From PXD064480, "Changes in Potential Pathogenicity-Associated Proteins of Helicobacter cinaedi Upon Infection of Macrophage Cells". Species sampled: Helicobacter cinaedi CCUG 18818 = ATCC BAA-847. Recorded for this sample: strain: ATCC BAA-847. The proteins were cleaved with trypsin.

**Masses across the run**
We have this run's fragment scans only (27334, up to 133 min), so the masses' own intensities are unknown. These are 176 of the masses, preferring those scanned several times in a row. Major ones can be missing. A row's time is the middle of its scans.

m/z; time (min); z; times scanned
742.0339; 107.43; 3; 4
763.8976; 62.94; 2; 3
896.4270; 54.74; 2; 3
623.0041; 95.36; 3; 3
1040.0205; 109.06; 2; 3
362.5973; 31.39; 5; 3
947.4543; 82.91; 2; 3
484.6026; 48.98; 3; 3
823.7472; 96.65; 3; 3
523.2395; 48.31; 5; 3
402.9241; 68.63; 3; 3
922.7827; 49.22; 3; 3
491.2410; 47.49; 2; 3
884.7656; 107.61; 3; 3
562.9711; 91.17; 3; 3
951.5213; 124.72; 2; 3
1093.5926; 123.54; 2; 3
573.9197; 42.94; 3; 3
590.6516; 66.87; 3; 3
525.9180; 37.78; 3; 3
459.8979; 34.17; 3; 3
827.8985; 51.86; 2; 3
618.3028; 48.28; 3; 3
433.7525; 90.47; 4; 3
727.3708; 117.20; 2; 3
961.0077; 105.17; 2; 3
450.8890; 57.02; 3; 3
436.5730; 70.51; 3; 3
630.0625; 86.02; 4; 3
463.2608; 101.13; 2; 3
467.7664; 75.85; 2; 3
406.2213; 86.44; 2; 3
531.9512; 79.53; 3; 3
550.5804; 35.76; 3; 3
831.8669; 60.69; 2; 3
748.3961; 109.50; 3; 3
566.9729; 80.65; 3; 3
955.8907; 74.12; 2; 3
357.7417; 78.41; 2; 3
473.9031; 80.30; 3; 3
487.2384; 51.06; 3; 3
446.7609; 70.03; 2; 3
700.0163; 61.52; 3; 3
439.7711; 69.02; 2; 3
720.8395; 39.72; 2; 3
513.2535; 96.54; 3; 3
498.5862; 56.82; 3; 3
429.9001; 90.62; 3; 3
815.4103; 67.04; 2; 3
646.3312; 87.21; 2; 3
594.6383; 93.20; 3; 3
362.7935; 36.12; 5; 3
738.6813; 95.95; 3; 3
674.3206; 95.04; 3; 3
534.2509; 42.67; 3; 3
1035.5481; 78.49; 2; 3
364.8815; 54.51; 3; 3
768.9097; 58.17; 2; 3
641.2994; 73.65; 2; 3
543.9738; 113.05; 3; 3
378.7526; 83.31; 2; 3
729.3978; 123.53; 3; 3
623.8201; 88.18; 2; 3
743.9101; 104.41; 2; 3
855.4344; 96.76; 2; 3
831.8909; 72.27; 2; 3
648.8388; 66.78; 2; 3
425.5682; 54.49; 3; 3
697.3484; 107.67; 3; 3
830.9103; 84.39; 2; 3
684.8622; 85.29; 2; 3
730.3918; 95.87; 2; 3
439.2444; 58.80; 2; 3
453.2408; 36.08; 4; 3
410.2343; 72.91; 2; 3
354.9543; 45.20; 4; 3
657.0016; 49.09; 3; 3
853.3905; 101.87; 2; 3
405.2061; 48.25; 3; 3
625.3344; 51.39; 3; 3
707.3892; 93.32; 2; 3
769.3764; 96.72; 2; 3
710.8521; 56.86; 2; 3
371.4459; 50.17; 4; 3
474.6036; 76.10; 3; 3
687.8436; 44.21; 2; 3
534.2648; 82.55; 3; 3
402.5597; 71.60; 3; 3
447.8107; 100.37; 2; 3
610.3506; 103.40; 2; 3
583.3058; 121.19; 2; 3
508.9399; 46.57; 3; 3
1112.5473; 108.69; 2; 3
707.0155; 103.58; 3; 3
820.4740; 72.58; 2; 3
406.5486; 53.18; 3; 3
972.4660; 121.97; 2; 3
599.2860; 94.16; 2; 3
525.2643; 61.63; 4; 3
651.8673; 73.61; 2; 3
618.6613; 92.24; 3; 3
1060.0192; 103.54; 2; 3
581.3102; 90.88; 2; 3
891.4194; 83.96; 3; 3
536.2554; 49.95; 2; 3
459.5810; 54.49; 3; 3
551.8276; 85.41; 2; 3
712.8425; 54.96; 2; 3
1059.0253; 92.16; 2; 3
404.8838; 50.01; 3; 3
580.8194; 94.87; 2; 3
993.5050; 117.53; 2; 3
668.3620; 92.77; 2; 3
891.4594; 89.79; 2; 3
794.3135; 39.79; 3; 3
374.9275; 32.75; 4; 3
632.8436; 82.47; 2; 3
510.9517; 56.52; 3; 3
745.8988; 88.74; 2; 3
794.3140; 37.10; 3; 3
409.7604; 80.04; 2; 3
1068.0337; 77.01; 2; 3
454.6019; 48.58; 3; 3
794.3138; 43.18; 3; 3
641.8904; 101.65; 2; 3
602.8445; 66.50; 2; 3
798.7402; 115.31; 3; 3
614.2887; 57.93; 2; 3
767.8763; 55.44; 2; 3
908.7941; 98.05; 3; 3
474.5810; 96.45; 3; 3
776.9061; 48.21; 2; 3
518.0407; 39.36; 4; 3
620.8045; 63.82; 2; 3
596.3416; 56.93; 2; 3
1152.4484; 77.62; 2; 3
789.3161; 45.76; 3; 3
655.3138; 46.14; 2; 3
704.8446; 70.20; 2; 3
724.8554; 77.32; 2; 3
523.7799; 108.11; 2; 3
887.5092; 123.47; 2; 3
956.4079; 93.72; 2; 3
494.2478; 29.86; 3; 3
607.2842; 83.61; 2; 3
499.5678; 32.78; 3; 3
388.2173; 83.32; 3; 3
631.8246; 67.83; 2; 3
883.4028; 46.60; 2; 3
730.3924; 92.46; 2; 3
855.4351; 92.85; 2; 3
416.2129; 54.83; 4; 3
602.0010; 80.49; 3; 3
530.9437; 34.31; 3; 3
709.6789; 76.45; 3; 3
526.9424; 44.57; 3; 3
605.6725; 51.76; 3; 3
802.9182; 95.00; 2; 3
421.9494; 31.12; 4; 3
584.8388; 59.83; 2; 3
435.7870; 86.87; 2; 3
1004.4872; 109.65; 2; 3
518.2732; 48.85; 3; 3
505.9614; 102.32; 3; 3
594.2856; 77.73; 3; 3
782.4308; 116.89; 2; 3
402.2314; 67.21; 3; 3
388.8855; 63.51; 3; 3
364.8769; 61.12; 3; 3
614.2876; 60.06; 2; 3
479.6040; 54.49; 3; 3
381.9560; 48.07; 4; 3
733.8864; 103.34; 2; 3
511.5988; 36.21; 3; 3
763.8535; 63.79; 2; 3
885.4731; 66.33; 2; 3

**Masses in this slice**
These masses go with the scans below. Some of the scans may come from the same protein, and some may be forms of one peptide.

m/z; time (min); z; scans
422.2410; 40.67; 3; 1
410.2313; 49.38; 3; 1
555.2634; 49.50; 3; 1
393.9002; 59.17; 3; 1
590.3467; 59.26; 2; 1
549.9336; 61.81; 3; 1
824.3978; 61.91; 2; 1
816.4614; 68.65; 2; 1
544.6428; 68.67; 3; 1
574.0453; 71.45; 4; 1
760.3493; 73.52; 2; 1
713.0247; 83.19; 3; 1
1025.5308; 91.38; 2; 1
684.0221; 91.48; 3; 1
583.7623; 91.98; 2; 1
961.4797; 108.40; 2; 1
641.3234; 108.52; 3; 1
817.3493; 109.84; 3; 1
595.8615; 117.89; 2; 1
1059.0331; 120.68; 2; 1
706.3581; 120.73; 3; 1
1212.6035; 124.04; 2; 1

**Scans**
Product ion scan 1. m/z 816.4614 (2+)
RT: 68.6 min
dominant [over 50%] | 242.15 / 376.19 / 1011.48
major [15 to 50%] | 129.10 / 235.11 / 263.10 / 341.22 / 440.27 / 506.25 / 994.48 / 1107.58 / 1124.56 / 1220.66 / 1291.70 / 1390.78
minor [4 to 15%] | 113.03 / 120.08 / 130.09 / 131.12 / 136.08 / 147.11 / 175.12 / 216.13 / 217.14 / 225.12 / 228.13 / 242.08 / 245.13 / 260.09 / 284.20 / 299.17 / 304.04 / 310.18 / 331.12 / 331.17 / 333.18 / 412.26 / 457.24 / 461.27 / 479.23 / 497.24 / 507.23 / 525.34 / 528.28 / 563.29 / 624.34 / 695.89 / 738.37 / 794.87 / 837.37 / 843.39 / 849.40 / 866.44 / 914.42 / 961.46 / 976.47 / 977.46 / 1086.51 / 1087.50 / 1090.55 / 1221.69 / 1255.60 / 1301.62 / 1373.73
Best candidate: LQVALLQQNYKGEK - confident
Source protein: Hydrolase, carbon-nitrogen family (HCCG_01636, A0ABN0BE49)
Assigned peaks:
m/z 147.11: y1
m/z 333.18: y3
m/z 461.27: y4
m/z 624.34: y5
m/z 738.37: y6
m/z 866.44: y7
m/z 994.48: y8
m/z 1107.58: y9
m/z 1220.66: y10
m/z 1291.70: y11
m/z 1390.78: y12
m/z 695.89: y12 2+
m/z 242.15: b2
m/z 341.22: b3
m/z 412.26: b4
m/z 525.34: b5
m/z 129.10: y1-H2O
m/z 130.09: y1-NH3
m/z 849.40: y7-NH3
m/z 976.47: y8-H2O
m/z 977.46: y8-NH3
m/z 1090.55: y9-NH3
m/z 1373.73: y12-NH3
m/z 225.12: b2-NH3
m/z 284.20: int(VAL)
m/z 299.17: int(QVA)
m/z 136.08: immonium Y

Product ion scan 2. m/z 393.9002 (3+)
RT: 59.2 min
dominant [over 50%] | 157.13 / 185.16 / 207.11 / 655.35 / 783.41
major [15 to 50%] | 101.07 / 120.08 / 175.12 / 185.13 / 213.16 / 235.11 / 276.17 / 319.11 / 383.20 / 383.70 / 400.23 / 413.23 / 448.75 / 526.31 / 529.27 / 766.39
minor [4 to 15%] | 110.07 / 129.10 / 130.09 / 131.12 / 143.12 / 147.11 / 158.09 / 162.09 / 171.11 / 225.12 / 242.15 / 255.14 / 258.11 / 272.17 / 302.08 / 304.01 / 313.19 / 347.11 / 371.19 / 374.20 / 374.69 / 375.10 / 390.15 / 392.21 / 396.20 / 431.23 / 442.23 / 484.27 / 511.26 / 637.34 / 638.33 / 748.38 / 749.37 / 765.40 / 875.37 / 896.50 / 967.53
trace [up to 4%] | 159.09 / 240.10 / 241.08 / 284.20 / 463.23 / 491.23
Best candidate: LVALQELHTR - confident
Source protein: Hydrolase, carbon-nitrogen family (HCCG_01636, A0ABN0BE49)
Assigned peaks:
m/z 175.12: y1
m/z 276.17: y2
m/z 413.23: y3
m/z 526.31: y4
m/z 655.35: y5
m/z 783.41: y6
m/z 392.21: y6 2+
m/z 896.50: y7
m/z 448.75: y7 2+
m/z 967.53: y8
m/z 484.27: y8 2+
m/z 213.16: b2
m/z 284.20: b3
m/z 158.09: y1-NH3
m/z 396.20: y3-NH3
m/z 255.14: y4-NH3 2+
m/z 638.33: y5-NH3
m/z 765.40: y6-H2O
m/z 766.39: y6-NH3
m/z 383.20: y6-H2O 2+
m/z 383.70: y6-NH3 2+
m/z 185.16: a2
m/z 143.12: int(VA-CO)
m/z 157.13: int(AL-CO)
m/z 171.11: int(VA)
m/z 185.13: int(AL)
m/z 240.10: int(QE-H2O)
m/z 242.15: int(LQ)
m/z 258.11: int(QE)
m/z 313.19: int(ALQ)
m/z 371.19: int(LQE)
m/z 442.23: int(ALQE)
m/z 101.07: immonium Q
m/z 110.07: immonium H

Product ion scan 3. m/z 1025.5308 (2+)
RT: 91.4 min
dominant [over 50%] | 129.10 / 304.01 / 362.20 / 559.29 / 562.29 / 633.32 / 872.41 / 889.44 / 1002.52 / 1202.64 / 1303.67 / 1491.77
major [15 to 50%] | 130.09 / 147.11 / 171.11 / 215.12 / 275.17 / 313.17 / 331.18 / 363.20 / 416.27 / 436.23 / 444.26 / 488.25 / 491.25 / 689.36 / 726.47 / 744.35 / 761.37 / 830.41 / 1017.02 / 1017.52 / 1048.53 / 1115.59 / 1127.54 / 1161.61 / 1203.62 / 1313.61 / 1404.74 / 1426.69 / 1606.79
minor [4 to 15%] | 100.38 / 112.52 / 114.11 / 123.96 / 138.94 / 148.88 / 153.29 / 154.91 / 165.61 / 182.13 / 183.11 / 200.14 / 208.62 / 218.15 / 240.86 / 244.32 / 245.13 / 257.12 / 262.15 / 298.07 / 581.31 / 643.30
Best candidate: KAMLDSTTSLIQQAAESGAK - confident
Source protein: Hydrolase, carbon-nitrogen family (HCCG_01636, A0ABN0BE49)
Assigned peaks:
m/z 147.11: y1
m/z 218.15: y2
m/z 275.17: y3
m/z 362.20: y4
m/z 491.25: y5
m/z 562.29: y6
m/z 633.32: y7
m/z 761.37: y8
m/z 889.44: y9
m/z 1002.52: y10
m/z 1115.59: y11
m/z 1202.64: y12
m/z 1303.67: y13
m/z 1404.74: y14
m/z 1491.77: y15
m/z 1606.79: y16
m/z 200.14: b2
m/z 331.18: b3
m/z 444.26: b4
m/z 559.29: b5
m/z 1048.53: b10
m/z 1161.61: b11
m/z 581.31: b11 2+
m/z 129.10: y1-H2O
m/z 130.09: y1-NH3
m/z 744.35: y8-NH3
m/z 872.41: y9-NH3
m/z 182.13: b2-H2O
m/z 183.11: b2-NH3
m/z 313.17: b3-H2O
m/z 830.41: b8-H2O
m/z 416.27: a4
m/z 1017.02: prec-NH3 2+
m/z 245.13: int(ML)
m/z 257.12: int(QQ)
m/z 1017.52: prec-NH3 2+ isotope

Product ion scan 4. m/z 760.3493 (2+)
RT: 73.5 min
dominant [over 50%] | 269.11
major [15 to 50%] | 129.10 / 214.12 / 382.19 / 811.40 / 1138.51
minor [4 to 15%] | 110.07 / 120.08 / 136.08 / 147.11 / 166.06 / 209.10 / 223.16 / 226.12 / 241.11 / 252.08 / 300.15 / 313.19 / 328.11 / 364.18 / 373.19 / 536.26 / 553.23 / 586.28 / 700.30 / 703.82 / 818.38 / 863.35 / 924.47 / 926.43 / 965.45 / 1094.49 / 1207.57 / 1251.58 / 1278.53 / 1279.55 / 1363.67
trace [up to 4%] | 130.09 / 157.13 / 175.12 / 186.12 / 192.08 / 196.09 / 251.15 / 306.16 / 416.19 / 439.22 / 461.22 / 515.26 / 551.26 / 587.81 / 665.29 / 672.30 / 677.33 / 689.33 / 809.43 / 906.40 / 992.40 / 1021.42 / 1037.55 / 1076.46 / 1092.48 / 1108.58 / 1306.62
Best candidate: MHIPDDPQFYEK - confident
Source protein: Hydrolase, carbon-nitrogen family (HCCG_01636, A0ABN0BE49)
Assigned peaks:
m/z 147.11: y1
m/z 439.22: y3
m/z 586.28: y4
m/z 811.40: y6
m/z 926.43: y7
m/z 1138.51: y9
m/z 1251.58: y10
m/z 269.11: b2
m/z 382.19: b3
m/z 129.10: y1-H2O
m/z 130.09: y1-NH3
m/z 364.18: b3-H2O
m/z 241.11: a2
m/z 223.16: int(HI-CO)
m/z 226.12: int(PQ)
m/z 251.15: int(HI)
m/z 328.11: int(PDD)
m/z 373.19: int(PQF)
m/z 553.23: int(PDDPQ)
m/z 665.29: int(PQFYE)
m/z 700.30: int(PDDPQF)
m/z 110.07: immonium H
m/z 120.08: immonium F
m/z 136.08: immonium Y

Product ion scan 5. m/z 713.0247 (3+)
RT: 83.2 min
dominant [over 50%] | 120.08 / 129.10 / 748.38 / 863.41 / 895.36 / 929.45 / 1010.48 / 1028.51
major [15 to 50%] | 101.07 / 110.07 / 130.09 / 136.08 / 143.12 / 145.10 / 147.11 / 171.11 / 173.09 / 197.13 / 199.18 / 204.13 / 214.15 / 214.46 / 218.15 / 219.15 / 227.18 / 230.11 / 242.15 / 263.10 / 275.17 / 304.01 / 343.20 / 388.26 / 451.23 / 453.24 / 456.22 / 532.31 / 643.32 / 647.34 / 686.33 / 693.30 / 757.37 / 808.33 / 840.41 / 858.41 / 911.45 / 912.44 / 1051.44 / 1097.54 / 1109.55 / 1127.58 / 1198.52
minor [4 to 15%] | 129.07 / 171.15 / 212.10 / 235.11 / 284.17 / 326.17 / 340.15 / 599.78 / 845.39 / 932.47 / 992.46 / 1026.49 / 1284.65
Best candidate: TAGIYHNTAVVFDTDGSIAGK - confident
Source protein: Hydrolase, carbon-nitrogen family (HCCG_01636, A0ABN0BE49)
Assigned peaks:
m/z 147.11: y1
m/z 204.13: y2
m/z 275.17: y3
m/z 388.26: y4
m/z 532.31: y6
m/z 647.34: y7
m/z 748.38: y8
m/z 863.41: y9
m/z 1010.48: y10
m/z 1109.55: y11
m/z 173.09: b2
m/z 230.11: b3
m/z 343.20: b4
m/z 643.32: b6
m/z 757.37: b7
m/z 858.41: b8
m/z 929.45: b9
m/z 1028.51: b10
m/z 1127.58: b11
m/z 129.10: y1-H2O
m/z 130.09: y1-NH3
m/z 845.39: y9-H2O
m/z 992.46: y10-H2O
m/z 212.10: b3-H2O
m/z 456.22: b9-H2O 2+
m/z 145.10: a2
m/z 101.07: int(AG-CO)
m/z 129.07: int(AG)
m/z 143.12: int(GI-CO)
m/z 171.11: int(GI)
m/z 235.11: int(FD-CO)
m/z 242.15: int(AGI)
m/z 263.10: int(FD)
m/z 110.07: immonium H
m/z 120.08: immonium F
m/z 136.08: immonium Y

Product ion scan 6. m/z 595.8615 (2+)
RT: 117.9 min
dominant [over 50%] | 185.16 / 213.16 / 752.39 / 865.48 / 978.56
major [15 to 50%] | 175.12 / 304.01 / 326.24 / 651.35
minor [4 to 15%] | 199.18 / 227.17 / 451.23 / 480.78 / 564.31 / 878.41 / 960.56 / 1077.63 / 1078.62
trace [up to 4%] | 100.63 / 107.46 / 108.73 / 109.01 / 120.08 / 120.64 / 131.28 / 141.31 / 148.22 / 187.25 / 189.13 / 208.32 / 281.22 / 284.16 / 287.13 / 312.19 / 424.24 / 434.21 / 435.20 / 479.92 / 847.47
Best candidate: IVLLTSLFER - confident
Source protein: Hydrolase, carbon-nitrogen family (HCCG_01636, A0ABN0BE49)
Assigned peaks:
m/z 175.12: y1
m/z 451.23: y3
m/z 564.31: y4
m/z 651.35: y5
m/z 752.39: y6
m/z 865.48: y7
m/z 978.56: y8
m/z 1077.63: y9
m/z 213.16: b2
m/z 326.24: b3
m/z 287.13: y2-NH3
m/z 434.21: y3-NH3
m/z 847.47: y7-H2O
m/z 424.24: y7-H2O 2+
m/z 960.56: y8-H2O
m/z 480.78: y8-H2O 2+
m/z 185.16: a2
m/z 199.18: int(LL-CO)
m/z 227.17: int(LL)
m/z 120.08: immonium F

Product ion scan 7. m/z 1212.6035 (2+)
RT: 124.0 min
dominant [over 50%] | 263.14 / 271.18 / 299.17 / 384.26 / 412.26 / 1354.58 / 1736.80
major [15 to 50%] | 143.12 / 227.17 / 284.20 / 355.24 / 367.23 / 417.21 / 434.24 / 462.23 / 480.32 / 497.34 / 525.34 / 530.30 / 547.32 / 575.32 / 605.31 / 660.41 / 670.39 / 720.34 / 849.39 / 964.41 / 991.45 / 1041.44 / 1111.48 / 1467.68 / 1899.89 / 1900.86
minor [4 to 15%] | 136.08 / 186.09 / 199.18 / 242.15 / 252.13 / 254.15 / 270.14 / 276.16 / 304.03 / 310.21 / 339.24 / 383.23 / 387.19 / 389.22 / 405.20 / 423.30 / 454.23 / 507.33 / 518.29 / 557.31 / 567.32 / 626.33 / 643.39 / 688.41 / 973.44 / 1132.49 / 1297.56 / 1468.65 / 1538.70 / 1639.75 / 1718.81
Best candidate: GAGILIYPTAIGWFDEDSLEEK - confident
Source protein: Hydrolase, carbon-nitrogen family (HCCG_01636, A0ABN0BE49)
Assigned peaks:
m/z 276.16: y2
m/z 405.20: y3
m/z 605.31: y5
m/z 720.34: y6
m/z 849.39: y7
m/z 964.41: y8
m/z 1111.48: y9
m/z 1297.56: y10
m/z 1354.58: y11
m/z 1467.68: y12
m/z 1538.70: y13
m/z 1639.75: y14
m/z 1736.80: y15
m/z 1899.89: y16
m/z 186.09: b3
m/z 299.17: b4
m/z 412.26: b5
m/z 525.34: b6
m/z 688.41: b7
m/z 387.19: y3-H2O
m/z 1718.81: y15-H2O
m/z 507.33: b6-H2O
m/z 670.39: b7-H2O
m/z 271.18: a4
m/z 384.26: a5
m/z 497.34: a6
m/z 660.41: a7
m/z 199.18: int(IL-CO)
m/z 227.17: int(IL)
m/z 242.15: int(AGI)
m/z 252.13: int(PTA-H2O)
m/z 270.14: int(PTA)
m/z 284.20: int(GIL)
m/z 355.24: int(AGIL)
m/z 383.23: int(PTAI)
m/z 136.08: immonium Y

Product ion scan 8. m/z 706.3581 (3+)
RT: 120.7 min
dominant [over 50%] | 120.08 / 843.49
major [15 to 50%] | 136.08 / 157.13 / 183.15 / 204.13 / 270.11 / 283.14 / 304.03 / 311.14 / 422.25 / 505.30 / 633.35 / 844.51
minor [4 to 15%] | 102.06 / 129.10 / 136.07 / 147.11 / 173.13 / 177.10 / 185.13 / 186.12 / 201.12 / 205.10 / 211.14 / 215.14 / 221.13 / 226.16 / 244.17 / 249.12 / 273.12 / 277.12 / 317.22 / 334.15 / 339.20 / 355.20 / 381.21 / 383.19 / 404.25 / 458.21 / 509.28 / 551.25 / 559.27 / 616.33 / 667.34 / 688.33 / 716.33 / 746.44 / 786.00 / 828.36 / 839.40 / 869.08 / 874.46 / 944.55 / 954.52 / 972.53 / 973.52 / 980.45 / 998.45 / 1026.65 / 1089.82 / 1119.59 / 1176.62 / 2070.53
Best candidate: FYFTPGDLGFEPIQTSLGK - confident
Source protein: Hydrolase, carbon-nitrogen family (HCCG_01636, A0ABN0BE49)
Assigned peaks:
m/z 147.11: y1
m/z 204.13: y2
m/z 317.22: y3
m/z 404.25: y4
m/z 505.30: y5
m/z 633.35: y6
m/z 746.44: y7
m/z 843.49: y8
m/z 422.25: y8 2+
m/z 972.53: y9
m/z 1119.59: y10
m/z 1176.62: y11
m/z 311.14: b2
m/z 458.21: b3
m/z 828.36: b7
m/z 998.45: b9
m/z 129.10: y1-H2O
m/z 186.12: y2-H2O
m/z 616.33: y6-NH3
m/z 954.52: y9-H2O
m/z 980.45: b9-H2O
m/z 283.14: a2
m/z 173.13: int(SL-CO)
m/z 177.10: int(GF-CO)
m/z 183.15: int(PI-CO)
m/z 201.12: int(SL)
m/z 205.10: int(GF)
m/z 211.14: int(PI)
m/z 221.13: int(FT-CO)
m/z 249.12: int(FT)
m/z 270.11: int(PGD)
m/z 277.12: int(FE)
m/z 339.20: int(PIQ)
m/z 102.06: immonium E
m/z 120.08: immonium F
m/z 136.08: immonium Y

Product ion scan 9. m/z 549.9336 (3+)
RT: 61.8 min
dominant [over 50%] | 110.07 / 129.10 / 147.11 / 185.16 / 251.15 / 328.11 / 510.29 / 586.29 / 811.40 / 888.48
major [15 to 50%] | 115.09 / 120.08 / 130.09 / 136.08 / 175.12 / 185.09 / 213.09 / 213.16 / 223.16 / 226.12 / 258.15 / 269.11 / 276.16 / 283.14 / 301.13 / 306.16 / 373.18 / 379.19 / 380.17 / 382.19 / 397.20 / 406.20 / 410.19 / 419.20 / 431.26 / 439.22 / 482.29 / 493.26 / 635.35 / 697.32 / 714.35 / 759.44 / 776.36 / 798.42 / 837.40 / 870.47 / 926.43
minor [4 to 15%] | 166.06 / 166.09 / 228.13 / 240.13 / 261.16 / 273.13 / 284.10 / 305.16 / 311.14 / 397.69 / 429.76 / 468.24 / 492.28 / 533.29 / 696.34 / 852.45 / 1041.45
Against scan 4, the neutral mass is about 128.09 Da heavier. The peaks in common include that scan's y1, y3, y4, y6 and y7. Moved by the same mass: scan 4's b2 to 397.20 (b3 here), b3 to 510.29 (b4 here).
Best candidate: KMHIPDDPQFYEK - confident
Source protein: Hydrolase, carbon-nitrogen family (HCCG_01636, A0ABN0BE49)
Assigned peaks:
m/z 147.11: y1
m/z 276.16: y2
m/z 439.22: y3
m/z 586.29: y4
m/z 714.35: y5
m/z 811.40: y6
m/z 406.20: y6 2+
m/z 926.43: y7
m/z 1041.45: y8
m/z 397.20: b3
m/z 510.29: b4
m/z 837.40: b7
m/z 419.20: b7 2+
m/z 129.10: y1-H2O
m/z 130.09: y1-NH3
m/z 258.15: y2-H2O
m/z 696.34: y5-H2O
m/z 697.32: y5-NH3
m/z 397.69: y6-NH3 2+
m/z 379.19: b3-H2O
m/z 380.17: b3-NH3
m/z 492.28: b4-H2O
m/z 493.26: b4-NH3
m/z 482.29: a4
m/z 185.09: int(PD-CO)
m/z 213.09: int(PD)
m/z 223.16: int(HI-CO)
m/z 226.12: int(PQ)
m/z 251.15: int(HI)
m/z 269.11: int(MH)
m/z 283.14: int(FY-CO)
m/z 311.14: int(FY)
m/z 328.11: int(PDD)
m/z 382.19: int(MHI)
m/z 110.07: immonium H
m/z 120.08: immonium F
m/z 136.08: immonium Y

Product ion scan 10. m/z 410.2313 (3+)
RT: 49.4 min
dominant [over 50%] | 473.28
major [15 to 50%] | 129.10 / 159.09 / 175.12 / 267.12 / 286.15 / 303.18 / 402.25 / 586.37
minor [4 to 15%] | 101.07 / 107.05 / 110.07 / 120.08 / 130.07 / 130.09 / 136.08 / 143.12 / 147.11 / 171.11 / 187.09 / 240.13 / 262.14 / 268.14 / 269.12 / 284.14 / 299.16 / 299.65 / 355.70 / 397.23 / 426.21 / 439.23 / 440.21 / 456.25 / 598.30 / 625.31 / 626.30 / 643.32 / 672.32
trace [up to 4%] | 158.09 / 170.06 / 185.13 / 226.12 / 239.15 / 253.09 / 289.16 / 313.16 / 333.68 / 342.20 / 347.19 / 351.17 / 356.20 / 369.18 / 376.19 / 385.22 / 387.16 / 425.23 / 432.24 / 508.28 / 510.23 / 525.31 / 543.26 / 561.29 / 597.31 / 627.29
Best candidate: QKEAWIAVQR - confident
Source protein: Hydrolase, carbon-nitrogen family (HCCG_01636, A0ABN0BE49)
Assigned peaks:
m/z 175.12: y1
m/z 303.18: y2
m/z 402.25: y3
m/z 473.28: y4
m/z 586.37: y5
m/z 643.32: b5
m/z 158.09: y1-NH3
m/z 286.15: y2-NH3
m/z 385.22: y3-NH3
m/z 456.25: y4-NH3
m/z 239.15: b2-H2O
m/z 240.13: b2-NH3
m/z 120.08: b2-H2O 2+
m/z 369.18: b3-NH3
m/z 439.23: b4-H2O
m/z 440.21: b4-NH3
m/z 625.31: b5-H2O
m/z 626.30: b5-NH3
m/z 313.16: b5-H2O 2+
m/z 101.07: a1
m/z 143.12: int(AV-CO)
m/z 171.11: int(AV)
m/z 185.13: int(IA)
m/z 159.09: immonium W

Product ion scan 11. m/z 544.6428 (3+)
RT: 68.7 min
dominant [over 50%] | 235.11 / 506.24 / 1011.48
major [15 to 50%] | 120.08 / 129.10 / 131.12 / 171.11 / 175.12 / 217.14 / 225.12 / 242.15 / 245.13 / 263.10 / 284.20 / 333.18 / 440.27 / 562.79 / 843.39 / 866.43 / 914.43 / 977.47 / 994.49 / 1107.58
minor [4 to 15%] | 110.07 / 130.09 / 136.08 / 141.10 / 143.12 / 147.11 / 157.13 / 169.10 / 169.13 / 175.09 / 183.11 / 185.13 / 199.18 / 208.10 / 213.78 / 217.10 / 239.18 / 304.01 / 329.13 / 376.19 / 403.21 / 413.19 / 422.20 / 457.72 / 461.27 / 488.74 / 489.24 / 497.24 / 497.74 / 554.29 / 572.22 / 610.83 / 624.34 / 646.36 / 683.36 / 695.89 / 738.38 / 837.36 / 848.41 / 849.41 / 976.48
The same neutral mass as scan 1, at another charge and at about the same time. Recurring here: scan 1's y3, y4, y5, y6, y7, y8, y9 and y12 2+.
Best candidate: LQVALLQQNYKGEK - confident
Source protein: Hydrolase, carbon-nitrogen family (HCCG_01636, A0ABN0BE49)
Assigned peaks:
m/z 147.11: y1
m/z 333.18: y3
m/z 461.27: y4
m/z 624.34: y5
m/z 738.38: y6
m/z 866.43: y7
m/z 994.49: y8
m/z 497.74: y8 2+
m/z 1107.58: y9
m/z 554.29: y9 2+
m/z 610.83: y10 2+
m/z 646.36: y11 2+
m/z 695.89: y12 2+
m/z 242.15: b2
m/z 129.10: y1-H2O
m/z 130.09: y1-NH3
m/z 849.41: y7-NH3
m/z 976.48: y8-H2O
m/z 977.47: y8-NH3
m/z 488.74: y8-H2O 2+
m/z 489.24: y8-NH3 2+
m/z 225.12: b2-NH3
m/z 284.20: int(VAL)
m/z 136.08: immonium Y
Probable co-eluting peptide: DFIMLPAC(+57.02)QDHKR/3 at m/z 544.27, with y1 175.12, b2 263.10, b3 376.19, y3 440.27, y6 843.39, y7 914.43, y8 1011.48

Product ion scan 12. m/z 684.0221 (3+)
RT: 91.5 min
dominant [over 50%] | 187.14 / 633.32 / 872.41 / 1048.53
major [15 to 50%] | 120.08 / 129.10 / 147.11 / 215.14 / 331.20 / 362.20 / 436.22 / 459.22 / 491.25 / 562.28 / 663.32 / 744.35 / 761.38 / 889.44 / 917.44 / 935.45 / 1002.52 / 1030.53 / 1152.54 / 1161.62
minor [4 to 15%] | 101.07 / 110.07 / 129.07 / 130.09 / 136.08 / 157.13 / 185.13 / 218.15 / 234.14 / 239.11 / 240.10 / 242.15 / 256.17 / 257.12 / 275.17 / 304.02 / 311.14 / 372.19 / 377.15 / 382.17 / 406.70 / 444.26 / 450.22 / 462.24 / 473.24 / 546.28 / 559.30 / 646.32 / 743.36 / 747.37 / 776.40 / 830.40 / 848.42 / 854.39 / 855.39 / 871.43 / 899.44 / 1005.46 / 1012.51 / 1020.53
Same neutral mass as scan 3, at another charge and at about the same time. Recurring here: that scan's y3, y4, y5, y6, y7, y8, y9 and y10.
Best candidate: KAMLDSTTSLIQQAAESGAK - confident
Source protein: Hydrolase, carbon-nitrogen family (HCCG_01636, A0ABN0BE49)
Assigned peaks:
m/z 147.11: y1
m/z 218.15: y2
m/z 275.17: y3
m/z 362.20: y4
m/z 491.25: y5
m/z 562.28: y6
m/z 633.32: y7
m/z 761.38: y8
m/z 889.44: y9
m/z 1002.52: y10
m/z 444.26: b4
m/z 559.30: b5
m/z 646.32: b6
m/z 747.37: b7
m/z 848.42: b8
m/z 935.45: b9
m/z 1048.53: b10
m/z 1161.62: b11
m/z 129.10: y1-H2O
m/z 130.09: y1-NH3
m/z 473.24: y5-H2O
m/z 743.36: y8-H2O
m/z 744.35: y8-NH3
m/z 372.19: y8-H2O 2+
m/z 871.43: y9-H2O
m/z 872.41: y9-NH3
m/z 436.22: y9-H2O 2+
m/z 830.40: b8-H2O
m/z 917.44: b9-H2O
m/z 459.22: b9-H2O 2+
m/z 1030.53: b10-H2O
m/z 129.07: int(GA)
m/z 242.15: int(IQ)
m/z 257.12: int(QQ)
m/z 101.07: immonium Q

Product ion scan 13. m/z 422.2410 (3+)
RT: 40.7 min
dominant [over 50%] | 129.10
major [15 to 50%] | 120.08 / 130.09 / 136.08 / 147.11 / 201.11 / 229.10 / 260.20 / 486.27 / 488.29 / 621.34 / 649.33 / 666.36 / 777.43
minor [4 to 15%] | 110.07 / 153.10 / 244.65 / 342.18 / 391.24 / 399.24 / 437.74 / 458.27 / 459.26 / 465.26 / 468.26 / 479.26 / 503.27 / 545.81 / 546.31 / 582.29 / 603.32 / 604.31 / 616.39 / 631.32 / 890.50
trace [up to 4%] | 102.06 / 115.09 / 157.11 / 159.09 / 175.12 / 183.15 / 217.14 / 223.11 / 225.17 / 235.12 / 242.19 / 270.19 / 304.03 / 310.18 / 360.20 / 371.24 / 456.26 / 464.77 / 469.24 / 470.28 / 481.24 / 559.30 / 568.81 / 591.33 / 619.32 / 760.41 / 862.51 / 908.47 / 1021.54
Best candidate: RIESYKPMLK - confident
Source protein: Hydrolase, carbon-nitrogen family (HCCG_01636, A0ABN0BE49)
Assigned peaks:
m/z 147.11: y1
m/z 260.20: y2
m/z 391.24: y3
m/z 488.29: y4
m/z 244.65: y4 2+
m/z 270.19: b2
m/z 399.24: b3
m/z 486.27: b4
m/z 649.33: b5
m/z 777.43: b6
m/z 437.74: b7 2+
m/z 503.27: b8 2+
m/z 129.10: y1-H2O
m/z 130.09: y1-NH3
m/z 242.19: y2-H2O
m/z 470.28: y4-H2O
m/z 468.26: b4-H2O
m/z 469.24: b4-NH3
m/z 631.32: b5-H2O
m/z 371.24: a3
m/z 458.27: a4
m/z 621.34: a5
m/z 201.11: int(PM-CO)
m/z 229.10: int(PM)
m/z 342.18: int(PML)
m/z 102.06: immonium E
m/z 136.08: immonium Y

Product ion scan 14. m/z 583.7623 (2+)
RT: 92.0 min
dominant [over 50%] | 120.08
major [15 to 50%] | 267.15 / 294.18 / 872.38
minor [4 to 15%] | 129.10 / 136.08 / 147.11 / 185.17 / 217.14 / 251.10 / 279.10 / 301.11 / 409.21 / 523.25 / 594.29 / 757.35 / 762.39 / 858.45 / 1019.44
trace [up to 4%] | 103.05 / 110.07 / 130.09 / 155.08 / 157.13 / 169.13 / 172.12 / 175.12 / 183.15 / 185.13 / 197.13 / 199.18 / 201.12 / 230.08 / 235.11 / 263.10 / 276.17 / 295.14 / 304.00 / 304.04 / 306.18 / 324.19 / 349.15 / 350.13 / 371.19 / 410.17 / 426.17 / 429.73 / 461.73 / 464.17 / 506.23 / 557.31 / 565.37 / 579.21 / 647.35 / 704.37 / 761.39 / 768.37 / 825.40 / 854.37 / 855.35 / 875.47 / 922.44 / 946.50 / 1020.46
Best candidate: FFDYANDFK - confident
Source protein: Hydrolase, carbon-nitrogen family (HCCG_01636, A0ABN0BE49)
Assigned peaks:
m/z 147.11: y1
m/z 294.18: y2
m/z 409.21: y3
m/z 523.25: y4
m/z 594.29: y5
m/z 757.35: y6
m/z 872.38: y7
m/z 295.14: b2
m/z 410.17: b3
m/z 129.10: y1-H2O
m/z 130.09: y1-NH3
m/z 276.17: y2-H2O
m/z 506.23: y4-NH3
m/z 854.37: y7-H2O
m/z 855.35: y7-NH3
m/z 267.15: a2
m/z 230.08: int(ND)
m/z 235.11: int(YA)
m/z 251.10: int(DY-CO)
m/z 263.10: int(FD)
m/z 279.10: int(DY)
m/z 301.11: int(AND)
m/z 349.15: int(YAN)
m/z 350.13: int(DYA)
m/z 426.17: int(FDY)
m/z 120.08: immonium F
m/z 136.08: immonium Y

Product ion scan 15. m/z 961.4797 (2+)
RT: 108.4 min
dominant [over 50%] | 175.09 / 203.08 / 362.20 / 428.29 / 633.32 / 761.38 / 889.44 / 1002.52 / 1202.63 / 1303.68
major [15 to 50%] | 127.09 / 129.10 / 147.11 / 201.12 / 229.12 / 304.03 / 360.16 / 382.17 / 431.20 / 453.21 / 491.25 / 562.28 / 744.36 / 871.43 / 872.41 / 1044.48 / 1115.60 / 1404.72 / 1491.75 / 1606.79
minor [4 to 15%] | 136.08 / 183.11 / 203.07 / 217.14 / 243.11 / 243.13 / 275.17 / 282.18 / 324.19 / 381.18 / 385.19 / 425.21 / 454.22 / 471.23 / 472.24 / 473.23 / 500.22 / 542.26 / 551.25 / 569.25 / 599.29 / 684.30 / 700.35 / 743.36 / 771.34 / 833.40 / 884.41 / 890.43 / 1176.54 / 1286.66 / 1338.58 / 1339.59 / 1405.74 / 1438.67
Relative to scan 12, the neutral mass is about 128.10 Da lighter. Recurring here: scan 12's y3, y4, y5, y6, y7, y8, y9 and y10. Shifted by that mass: that scan's b5 to 431.20 (b4 here).
Best candidate: AMLDSTTSLIQQAAESGAK - confident
Source protein: Hydrolase, carbon-nitrogen family (HCCG_01636, A0ABN0BE49)
Assigned peaks:
m/z 147.11: y1
m/z 275.17: y3
m/z 362.20: y4
m/z 491.25: y5
m/z 562.28: y6
m/z 633.32: y7
m/z 761.38: y8
m/z 889.44: y9
m/z 1002.52: y10
m/z 1115.60: y11
m/z 1202.63: y12
m/z 1303.68: y13
m/z 1404.72: y14
m/z 1491.75: y15
m/z 1606.79: y16
m/z 203.08: b2
m/z 431.20: b4
m/z 129.10: y1-H2O
m/z 201.12: y2-NH3
m/z 473.23: y5-H2O
m/z 743.36: y8-H2O
m/z 744.36: y8-NH3
m/z 871.43: y9-H2O
m/z 872.41: y9-NH3
m/z 1286.66: y13-NH3
m/z 175.09: a2
m/z 203.07: int(DS)
m/z 229.12: int(LD)
m/z 360.16: int(MLD)

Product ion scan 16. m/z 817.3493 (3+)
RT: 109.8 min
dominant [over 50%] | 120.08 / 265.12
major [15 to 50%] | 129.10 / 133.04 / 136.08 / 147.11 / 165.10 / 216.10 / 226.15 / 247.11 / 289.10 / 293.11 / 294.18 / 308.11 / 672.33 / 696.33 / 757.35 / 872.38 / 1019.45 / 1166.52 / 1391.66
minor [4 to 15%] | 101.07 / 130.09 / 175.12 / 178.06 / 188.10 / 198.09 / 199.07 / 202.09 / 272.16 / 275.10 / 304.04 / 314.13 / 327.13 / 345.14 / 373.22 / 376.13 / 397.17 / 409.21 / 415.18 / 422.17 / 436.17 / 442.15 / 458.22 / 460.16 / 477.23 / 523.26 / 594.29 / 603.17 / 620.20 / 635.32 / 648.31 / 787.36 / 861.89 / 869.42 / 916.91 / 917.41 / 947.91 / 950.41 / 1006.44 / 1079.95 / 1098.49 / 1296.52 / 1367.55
Compared with scan 14, the neutral mass is about 1283.52 Da heavier. Recurring here: that scan's y1, y2, y3, y5, y6 and y7.
Best candidate: EYFC(+57.02)QSEDPKFFDYANDFK - confident
Source protein: Hydrolase, carbon-nitrogen family (HCCG_01636, A0ABN0BE49)
Assigned peaks:
m/z 147.11: y1
m/z 294.18: y2
m/z 409.21: y3
m/z 594.29: y5
m/z 757.35: y6
m/z 872.38: y7
m/z 1019.45: y8
m/z 1166.52: y9
m/z 1391.66: y11
m/z 696.33: y11 2+
m/z 861.89: y14 2+
m/z 293.11: b2
m/z 129.10: y1-H2O
m/z 130.09: y1-NH3
m/z 916.91: y15-H2O 2+
m/z 917.41: y15-NH3 2+
m/z 275.10: b2-H2O
m/z 422.17: b3-H2O
m/z 265.12: a2
m/z 188.10: int(QS-CO)
m/z 198.09: int(QS-H2O)
m/z 216.10: int(QS)
m/z 226.15: int(PK)
m/z 289.10: int(C(+57.02)Q)
m/z 308.11: int(FC(+57.02))
m/z 327.13: int(QSE-H2O)
m/z 345.14: int(QSE)
m/z 373.22: int(PKF)
m/z 376.13: int(C(+57.02)QS)
m/z 436.17: int(FC(+57.02)Q)
m/z 635.32: int(PKFFD)
m/z 101.07: immonium Q
m/z 120.08: immonium F
m/z 133.04: immonium C(cam)
m/z 136.08: immonium Y

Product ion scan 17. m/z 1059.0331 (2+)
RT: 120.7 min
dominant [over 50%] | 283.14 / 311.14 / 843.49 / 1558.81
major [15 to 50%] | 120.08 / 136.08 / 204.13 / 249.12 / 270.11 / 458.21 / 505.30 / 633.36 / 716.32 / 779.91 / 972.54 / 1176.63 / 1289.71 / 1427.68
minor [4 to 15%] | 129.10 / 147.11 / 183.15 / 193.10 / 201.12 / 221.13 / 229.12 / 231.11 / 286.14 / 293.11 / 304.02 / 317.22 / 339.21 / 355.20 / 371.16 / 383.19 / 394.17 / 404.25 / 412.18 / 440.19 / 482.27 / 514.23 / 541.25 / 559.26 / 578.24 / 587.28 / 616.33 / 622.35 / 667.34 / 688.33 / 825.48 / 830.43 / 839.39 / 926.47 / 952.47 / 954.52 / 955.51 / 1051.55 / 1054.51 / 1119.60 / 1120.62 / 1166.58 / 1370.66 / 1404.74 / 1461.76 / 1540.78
Same neutral mass as scan 8, at another charge and at about the same time. Recurring here: scan 8's y3, y4, y5, y6, y8, y9, y10 and y11.
Best candidate: FYFTPGDLGFEPIQTSLGK - confident
Source protein: Hydrolase, carbon-nitrogen family (HCCG_01636, A0ABN0BE49)
Assigned peaks:
m/z 147.11: y1
m/z 204.13: y2
m/z 317.22: y3
m/z 404.25: y4
m/z 505.30: y5
m/z 633.36: y6
m/z 843.49: y8
m/z 972.54: y9
m/z 1119.60: y10
m/z 1176.63: y11
m/z 1289.71: y12
m/z 1404.74: y13
m/z 1461.76: y14
m/z 1558.81: y15
m/z 779.91: y15 2+
m/z 830.43: y16 2+
m/z 311.14: b2
m/z 458.21: b3
m/z 559.26: b4
m/z 129.10: y1-H2O
m/z 616.33: y6-NH3
m/z 825.48: y8-H2O
m/z 954.52: y9-H2O
m/z 955.51: y9-NH3
m/z 440.19: b3-H2O
m/z 541.25: b4-H2O
m/z 283.14: a2
m/z 201.12: int(SL)
m/z 221.13: int(FT-CO)
m/z 229.12: int(DL)
m/z 231.11: int(FT-H2O)
m/z 249.12: int(FT)
m/z 270.11: int(PGD)
m/z 286.14: int(GDL)
m/z 339.21: int(PIQ)
m/z 371.16: int(TPGD)
m/z 383.19: int(PGDL)
m/z 587.28: int(PGDLGF)
m/z 120.08: immonium F
m/z 136.08: immonium Y

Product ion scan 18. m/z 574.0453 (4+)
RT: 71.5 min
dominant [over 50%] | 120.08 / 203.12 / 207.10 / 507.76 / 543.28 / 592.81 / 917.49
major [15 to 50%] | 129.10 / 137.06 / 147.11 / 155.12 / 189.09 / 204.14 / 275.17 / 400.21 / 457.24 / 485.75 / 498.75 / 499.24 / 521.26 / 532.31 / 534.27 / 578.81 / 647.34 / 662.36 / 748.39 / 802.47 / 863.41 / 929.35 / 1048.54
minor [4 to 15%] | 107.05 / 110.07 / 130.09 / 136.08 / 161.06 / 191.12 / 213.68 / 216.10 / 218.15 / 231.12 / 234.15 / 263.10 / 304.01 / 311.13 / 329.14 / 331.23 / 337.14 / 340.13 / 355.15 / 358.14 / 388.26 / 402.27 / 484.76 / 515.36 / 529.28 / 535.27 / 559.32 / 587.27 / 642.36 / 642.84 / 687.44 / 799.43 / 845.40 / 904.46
Relative to scan 5, this peptide measures about 156.10 Da heavier. Recurring here: that scan's y1, y2, y3, y4, y6, y7, y8 and y9. Shifted by that mass: scan 5's b6 to 799.43 (b7 here).
Best candidate: RTAGIYHNTAVVFDTDGSIAGK - confident
Source protein: Hydrolase, carbon-nitrogen family (HCCG_01636, A0ABN0BE49)
Assigned peaks:
m/z 147.11: y1
m/z 204.14: y2
m/z 275.17: y3
m/z 388.26: y4
m/z 532.31: y6
m/z 647.34: y7
m/z 748.39: y8
m/z 863.41: y9
m/z 662.36: b6
m/z 799.43: b7
m/z 400.21: b7 2+
m/z 457.24: b8 2+
m/z 507.76: b9 2+
m/z 543.28: b10 2+
m/z 592.81: b11 2+
m/z 642.36: b12 2+
m/z 129.10: y1-H2O
m/z 130.09: y1-NH3
m/z 845.40: y9-H2O
m/z 498.75: b9-H2O 2+
m/z 499.24: b9-NH3 2+
m/z 534.27: b10-H2O 2+
m/z 216.10: int(NT)
m/z 263.10: int(FD)
m/z 110.07: immonium H
m/z 120.08: immonium F
m/z 136.08: immonium Y

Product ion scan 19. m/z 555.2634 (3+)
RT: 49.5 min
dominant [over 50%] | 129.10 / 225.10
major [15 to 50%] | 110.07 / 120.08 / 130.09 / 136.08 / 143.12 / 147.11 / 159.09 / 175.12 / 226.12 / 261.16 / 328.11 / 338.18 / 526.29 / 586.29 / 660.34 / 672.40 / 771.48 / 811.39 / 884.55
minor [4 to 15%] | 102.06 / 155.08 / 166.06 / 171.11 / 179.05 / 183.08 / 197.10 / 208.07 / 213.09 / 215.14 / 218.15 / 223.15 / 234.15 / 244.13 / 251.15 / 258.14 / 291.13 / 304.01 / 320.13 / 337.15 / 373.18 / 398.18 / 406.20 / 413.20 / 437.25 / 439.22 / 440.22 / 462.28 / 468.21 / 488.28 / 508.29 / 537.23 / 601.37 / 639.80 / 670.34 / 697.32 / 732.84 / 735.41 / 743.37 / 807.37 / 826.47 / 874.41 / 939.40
Against scan 9, the neutral mass is about 15.99 Da heavier. Recurring here: that scan's y1, y3, y4, y6 and y6 2+. Shifted by that mass: scan 9's b3 to 413.20, b4 to 526.29.
Best candidate: KM(+15.99)HIPDDPQFYEK - confident
Source protein: Hydrolase, carbon-nitrogen family (HCCG_01636, A0ABN0BE49)
Assigned peaks:
m/z 147.11: y1
m/z 439.22: y3
m/z 586.29: y4
m/z 811.39: y6
m/z 406.20: y6 2+
m/z 413.20: b3
m/z 526.29: b4
m/z 129.10: y1-H2O
m/z 130.09: y1-NH3
m/z 258.14: y2-H2O
m/z 697.32: y5-NH3
m/z 462.28: b4-CH4SO
m/z 328.11: int(PDD)
m/z 398.18: int(M(+15.99)HI)
m/z 102.06: immonium E
m/z 110.07: immonium H
m/z 120.08: immonium F
m/z 136.08: immonium Y
Probable co-eluting peptide: SHIVALGGINK/2 at m/z 554.83, with b2 225.10, y2 261.16, b3 338.18, b4 437.25, y5 488.28, b5 508.29, y6 601.37, y7 672.40, y8 771.48, y9 884.55

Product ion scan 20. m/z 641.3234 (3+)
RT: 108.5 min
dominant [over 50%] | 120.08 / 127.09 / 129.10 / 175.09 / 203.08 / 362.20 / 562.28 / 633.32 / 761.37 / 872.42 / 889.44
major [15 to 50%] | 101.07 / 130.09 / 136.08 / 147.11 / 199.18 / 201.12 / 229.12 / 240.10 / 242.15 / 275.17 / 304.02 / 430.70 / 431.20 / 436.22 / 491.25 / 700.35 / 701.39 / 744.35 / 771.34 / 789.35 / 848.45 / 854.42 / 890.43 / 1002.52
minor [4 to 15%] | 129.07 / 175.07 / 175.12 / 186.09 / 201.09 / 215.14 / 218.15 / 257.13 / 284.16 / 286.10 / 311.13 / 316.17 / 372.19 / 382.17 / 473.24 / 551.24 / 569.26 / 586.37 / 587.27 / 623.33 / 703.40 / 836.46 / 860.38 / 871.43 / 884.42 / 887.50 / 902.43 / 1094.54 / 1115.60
Same neutral mass as scan 15, at another charge and at about the same time. Recurring here: that scan's y4, y5, y6, y7, y8, y9, y10 and y11.
Best candidate: AMLDSTTSLIQQAAESGAK - confident
Source protein: Hydrolase, carbon-nitrogen family (HCCG_01636, A0ABN0BE49)
Assigned peaks:
m/z 147.11: y1
m/z 218.15: y2
m/z 275.17: y3
m/z 362.20: y4
m/z 491.25: y5
m/z 562.28: y6
m/z 633.32: y7
m/z 761.37: y8
m/z 889.44: y9
m/z 1002.52: y10
m/z 1115.60: y11
m/z 203.08: b2
m/z 316.17: b3
m/z 431.20: b4
m/z 129.10: y1-H2O
m/z 130.09: y1-NH3
m/z 201.12: y2-NH3
m/z 473.24: y5-H2O
m/z 744.35: y8-NH3
m/z 372.19: y8-H2O 2+
m/z 871.43: y9-H2O
m/z 872.42: y9-NH3
m/z 436.22: y9-H2O 2+
m/z 789.35: b8-H2O
m/z 902.43: b9-H2O
m/z 175.09: a2
m/z 129.07: int(GA)
m/z 201.09: int(AE)
m/z 229.12: int(LD)
m/z 242.15: int(IQ)
m/z 257.13: int(QQ)
m/z 101.07: immonium Q

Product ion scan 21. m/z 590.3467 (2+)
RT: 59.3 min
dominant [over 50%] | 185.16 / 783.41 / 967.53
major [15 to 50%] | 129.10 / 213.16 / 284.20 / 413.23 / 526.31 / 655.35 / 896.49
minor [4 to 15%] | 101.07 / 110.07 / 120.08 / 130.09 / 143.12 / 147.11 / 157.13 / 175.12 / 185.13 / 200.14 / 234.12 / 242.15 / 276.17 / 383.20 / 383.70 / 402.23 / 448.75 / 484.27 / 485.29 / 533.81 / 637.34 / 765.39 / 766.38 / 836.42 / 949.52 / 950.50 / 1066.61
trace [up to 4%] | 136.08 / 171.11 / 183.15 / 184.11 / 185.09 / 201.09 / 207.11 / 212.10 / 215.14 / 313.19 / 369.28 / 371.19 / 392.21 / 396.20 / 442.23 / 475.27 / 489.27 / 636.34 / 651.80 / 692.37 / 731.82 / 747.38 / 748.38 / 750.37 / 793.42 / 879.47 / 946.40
Same neutral mass as scan 2, at another charge and at about the same time. Recurring here: that scan's y4, y5, y6, y6 2+, y7, y7 2+, y8 and y8 2+.
Best candidate: LVALQELHTR - confident
Source protein: Hydrolase, carbon-nitrogen family (HCCG_01636, A0ABN0BE49)
Assigned peaks:
m/z 175.12: y1
m/z 276.17: y2
m/z 413.23: y3
m/z 526.31: y4
m/z 655.35: y5
m/z 783.41: y6
m/z 392.21: y6 2+
m/z 896.49: y7
m/z 448.75: y7 2+
m/z 967.53: y8
m/z 484.27: y8 2+
m/z 1066.61: y9
m/z 533.81: y9 2+
m/z 213.16: b2
m/z 284.20: b3
m/z 396.20: y3-NH3
m/z 637.34: y5-H2O
m/z 765.39: y6-H2O
m/z 766.38: y6-NH3
m/z 383.20: y6-H2O 2+
m/z 383.70: y6-NH3 2+
m/z 879.47: y7-NH3
m/z 949.52: y8-H2O
m/z 950.50: y8-NH3
m/z 475.27: y8-H2O 2+
m/z 185.16: a2
m/z 143.12: int(VA-CO)
m/z 157.13: int(AL-CO)
m/z 171.11: int(VA)
m/z 185.13: int(AL)
m/z 242.15: int(LQ)
m/z 313.19: int(ALQ)
m/z 371.19: int(LQE)
m/z 442.23: int(ALQE)
m/z 101.07: immonium Q
m/z 110.07: immonium H

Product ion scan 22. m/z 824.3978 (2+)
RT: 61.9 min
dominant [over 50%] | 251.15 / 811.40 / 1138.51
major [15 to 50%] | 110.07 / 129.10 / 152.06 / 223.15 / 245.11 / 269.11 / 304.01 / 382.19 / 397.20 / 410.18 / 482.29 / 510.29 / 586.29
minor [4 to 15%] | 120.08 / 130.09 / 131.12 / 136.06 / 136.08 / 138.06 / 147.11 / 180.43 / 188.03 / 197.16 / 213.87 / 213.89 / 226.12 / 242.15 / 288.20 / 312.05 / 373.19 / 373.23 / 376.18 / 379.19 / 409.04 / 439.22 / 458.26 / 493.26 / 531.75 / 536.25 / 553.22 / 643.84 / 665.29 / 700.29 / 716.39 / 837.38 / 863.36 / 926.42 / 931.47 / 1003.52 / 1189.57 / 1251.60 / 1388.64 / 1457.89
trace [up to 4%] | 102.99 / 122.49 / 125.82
The same neutral mass as scan 9, at another charge and at about the same time. The peaks in common include that scan's b3, b4, b7, y1, y3, y4, y6 and y7.
Best candidate: KMHIPDDPQFYEK - confident
Source protein: Hydrolase, carbon-nitrogen family (HCCG_01636, A0ABN0BE49)
Assigned peaks:
m/z 147.11: y1
m/z 439.22: y3
m/z 586.29: y4
m/z 811.40: y6
m/z 926.42: y7
m/z 1138.51: y9
m/z 1251.60: y10
m/z 1388.64: y11
m/z 397.20: b3
m/z 510.29: b4
m/z 837.38: b7
m/z 531.75: b9 2+
m/z 129.10: y1-H2O
m/z 130.09: y1-NH3
m/z 379.19: b3-H2O
m/z 493.26: b4-NH3
m/z 482.29: a4
m/z 223.15: int(HI-CO)
m/z 226.12: int(PQ)
m/z 251.15: int(HI)
m/z 269.11: int(MH)
m/z 373.19: int(PQF)
m/z 382.19: int(MHI)
m/z 536.25: int(PQFY)
m/z 553.22: int(PDDPQ)
m/z 700.29: int(PDDPQF)
m/z 110.07: immonium H
m/z 120.08: immonium F
m/z 136.08: immonium Y

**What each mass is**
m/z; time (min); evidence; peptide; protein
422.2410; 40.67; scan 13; RIESYKPMLK; Hydrolase, carbon-nitrogen family (A0ABN0BE49)
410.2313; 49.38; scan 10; QKEAWIAVQR; Hydrolase, carbon-nitrogen family (A0ABN0BE49)
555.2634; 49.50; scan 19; KM(+15.99)HIPDDPQFYEK; Hydrolase, carbon-nitrogen family (A0ABN0BE49)
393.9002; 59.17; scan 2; LVALQELHTR; Hydrolase, carbon-nitrogen family (A0ABN0BE49)
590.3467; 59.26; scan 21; LVALQELHTR; Hydrolase, carbon-nitrogen family (A0ABN0BE49)
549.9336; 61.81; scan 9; KMHIPDDPQFYEK; Hydrolase, carbon-nitrogen family (A0ABN0BE49)
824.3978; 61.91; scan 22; KMHIPDDPQFYEK; Hydrolase, carbon-nitrogen family (A0ABN0BE49)
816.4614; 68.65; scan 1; LQVALLQQNYKGEK; Hydrolase, carbon-nitrogen family (A0ABN0BE49)
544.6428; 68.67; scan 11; LQVALLQQNYKGEK; Hydrolase, carbon-nitrogen family (A0ABN0BE49)
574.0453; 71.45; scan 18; RTAGIYHNTAVVFDTDGSIAGK; Hydrolase, carbon-nitrogen family (A0ABN0BE49)
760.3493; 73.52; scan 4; MHIPDDPQFYEK; Hydrolase, carbon-nitrogen family (A0ABN0BE49)
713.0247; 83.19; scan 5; TAGIYHNTAVVFDTDGSIAGK; Hydrolase, carbon-nitrogen family (A0ABN0BE49)
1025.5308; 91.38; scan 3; KAMLDSTTSLIQQAAESGAK; Hydrolase, carbon-nitrogen family (A0ABN0BE49)
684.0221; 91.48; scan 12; KAMLDSTTSLIQQAAESGAK; Hydrolase, carbon-nitrogen family (A0ABN0BE49)
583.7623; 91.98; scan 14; FFDYANDFK; Hydrolase, carbon-nitrogen family (A0ABN0BE49)
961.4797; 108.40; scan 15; AMLDSTTSLIQQAAESGAK; Hydrolase, carbon-nitrogen family (A0ABN0BE49)
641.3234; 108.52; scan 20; AMLDSTTSLIQQAAESGAK; Hydrolase, carbon-nitrogen family (A0ABN0BE49)
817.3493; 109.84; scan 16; EYFC(+57.02)QSEDPKFFDYANDFK; Hydrolase, carbon-nitrogen family (A0ABN0BE49)
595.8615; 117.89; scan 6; IVLLTSLFER; Hydrolase, carbon-nitrogen family (A0ABN0BE49)
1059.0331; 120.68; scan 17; FYFTPGDLGFEPIQTSLGK; Hydrolase, carbon-nitrogen family (A0ABN0BE49)
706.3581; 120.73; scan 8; FYFTPGDLGFEPIQTSLGK; Hydrolase, carbon-nitrogen family (A0ABN0BE49)
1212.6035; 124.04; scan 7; GAGILIYPTAIGWFDEDSLEEK; Hydrolase, carbon-nitrogen family (A0ABN0BE49)

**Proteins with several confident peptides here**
- Scans 1, 2, 3, 4, 5, 6, 7, 8, 9, 10, 11, 12, 13, 14, 15, 16, 17, 18, 19, 20, 21 and 22: 15 peptides of Hydrolase, carbon-nitrogen family (HCCG_01636, A0ABN0BE49). These scans cover residues 6-68, 83-114, 117-148, 170-191, 194-203 and 282-291 of its 295 residues.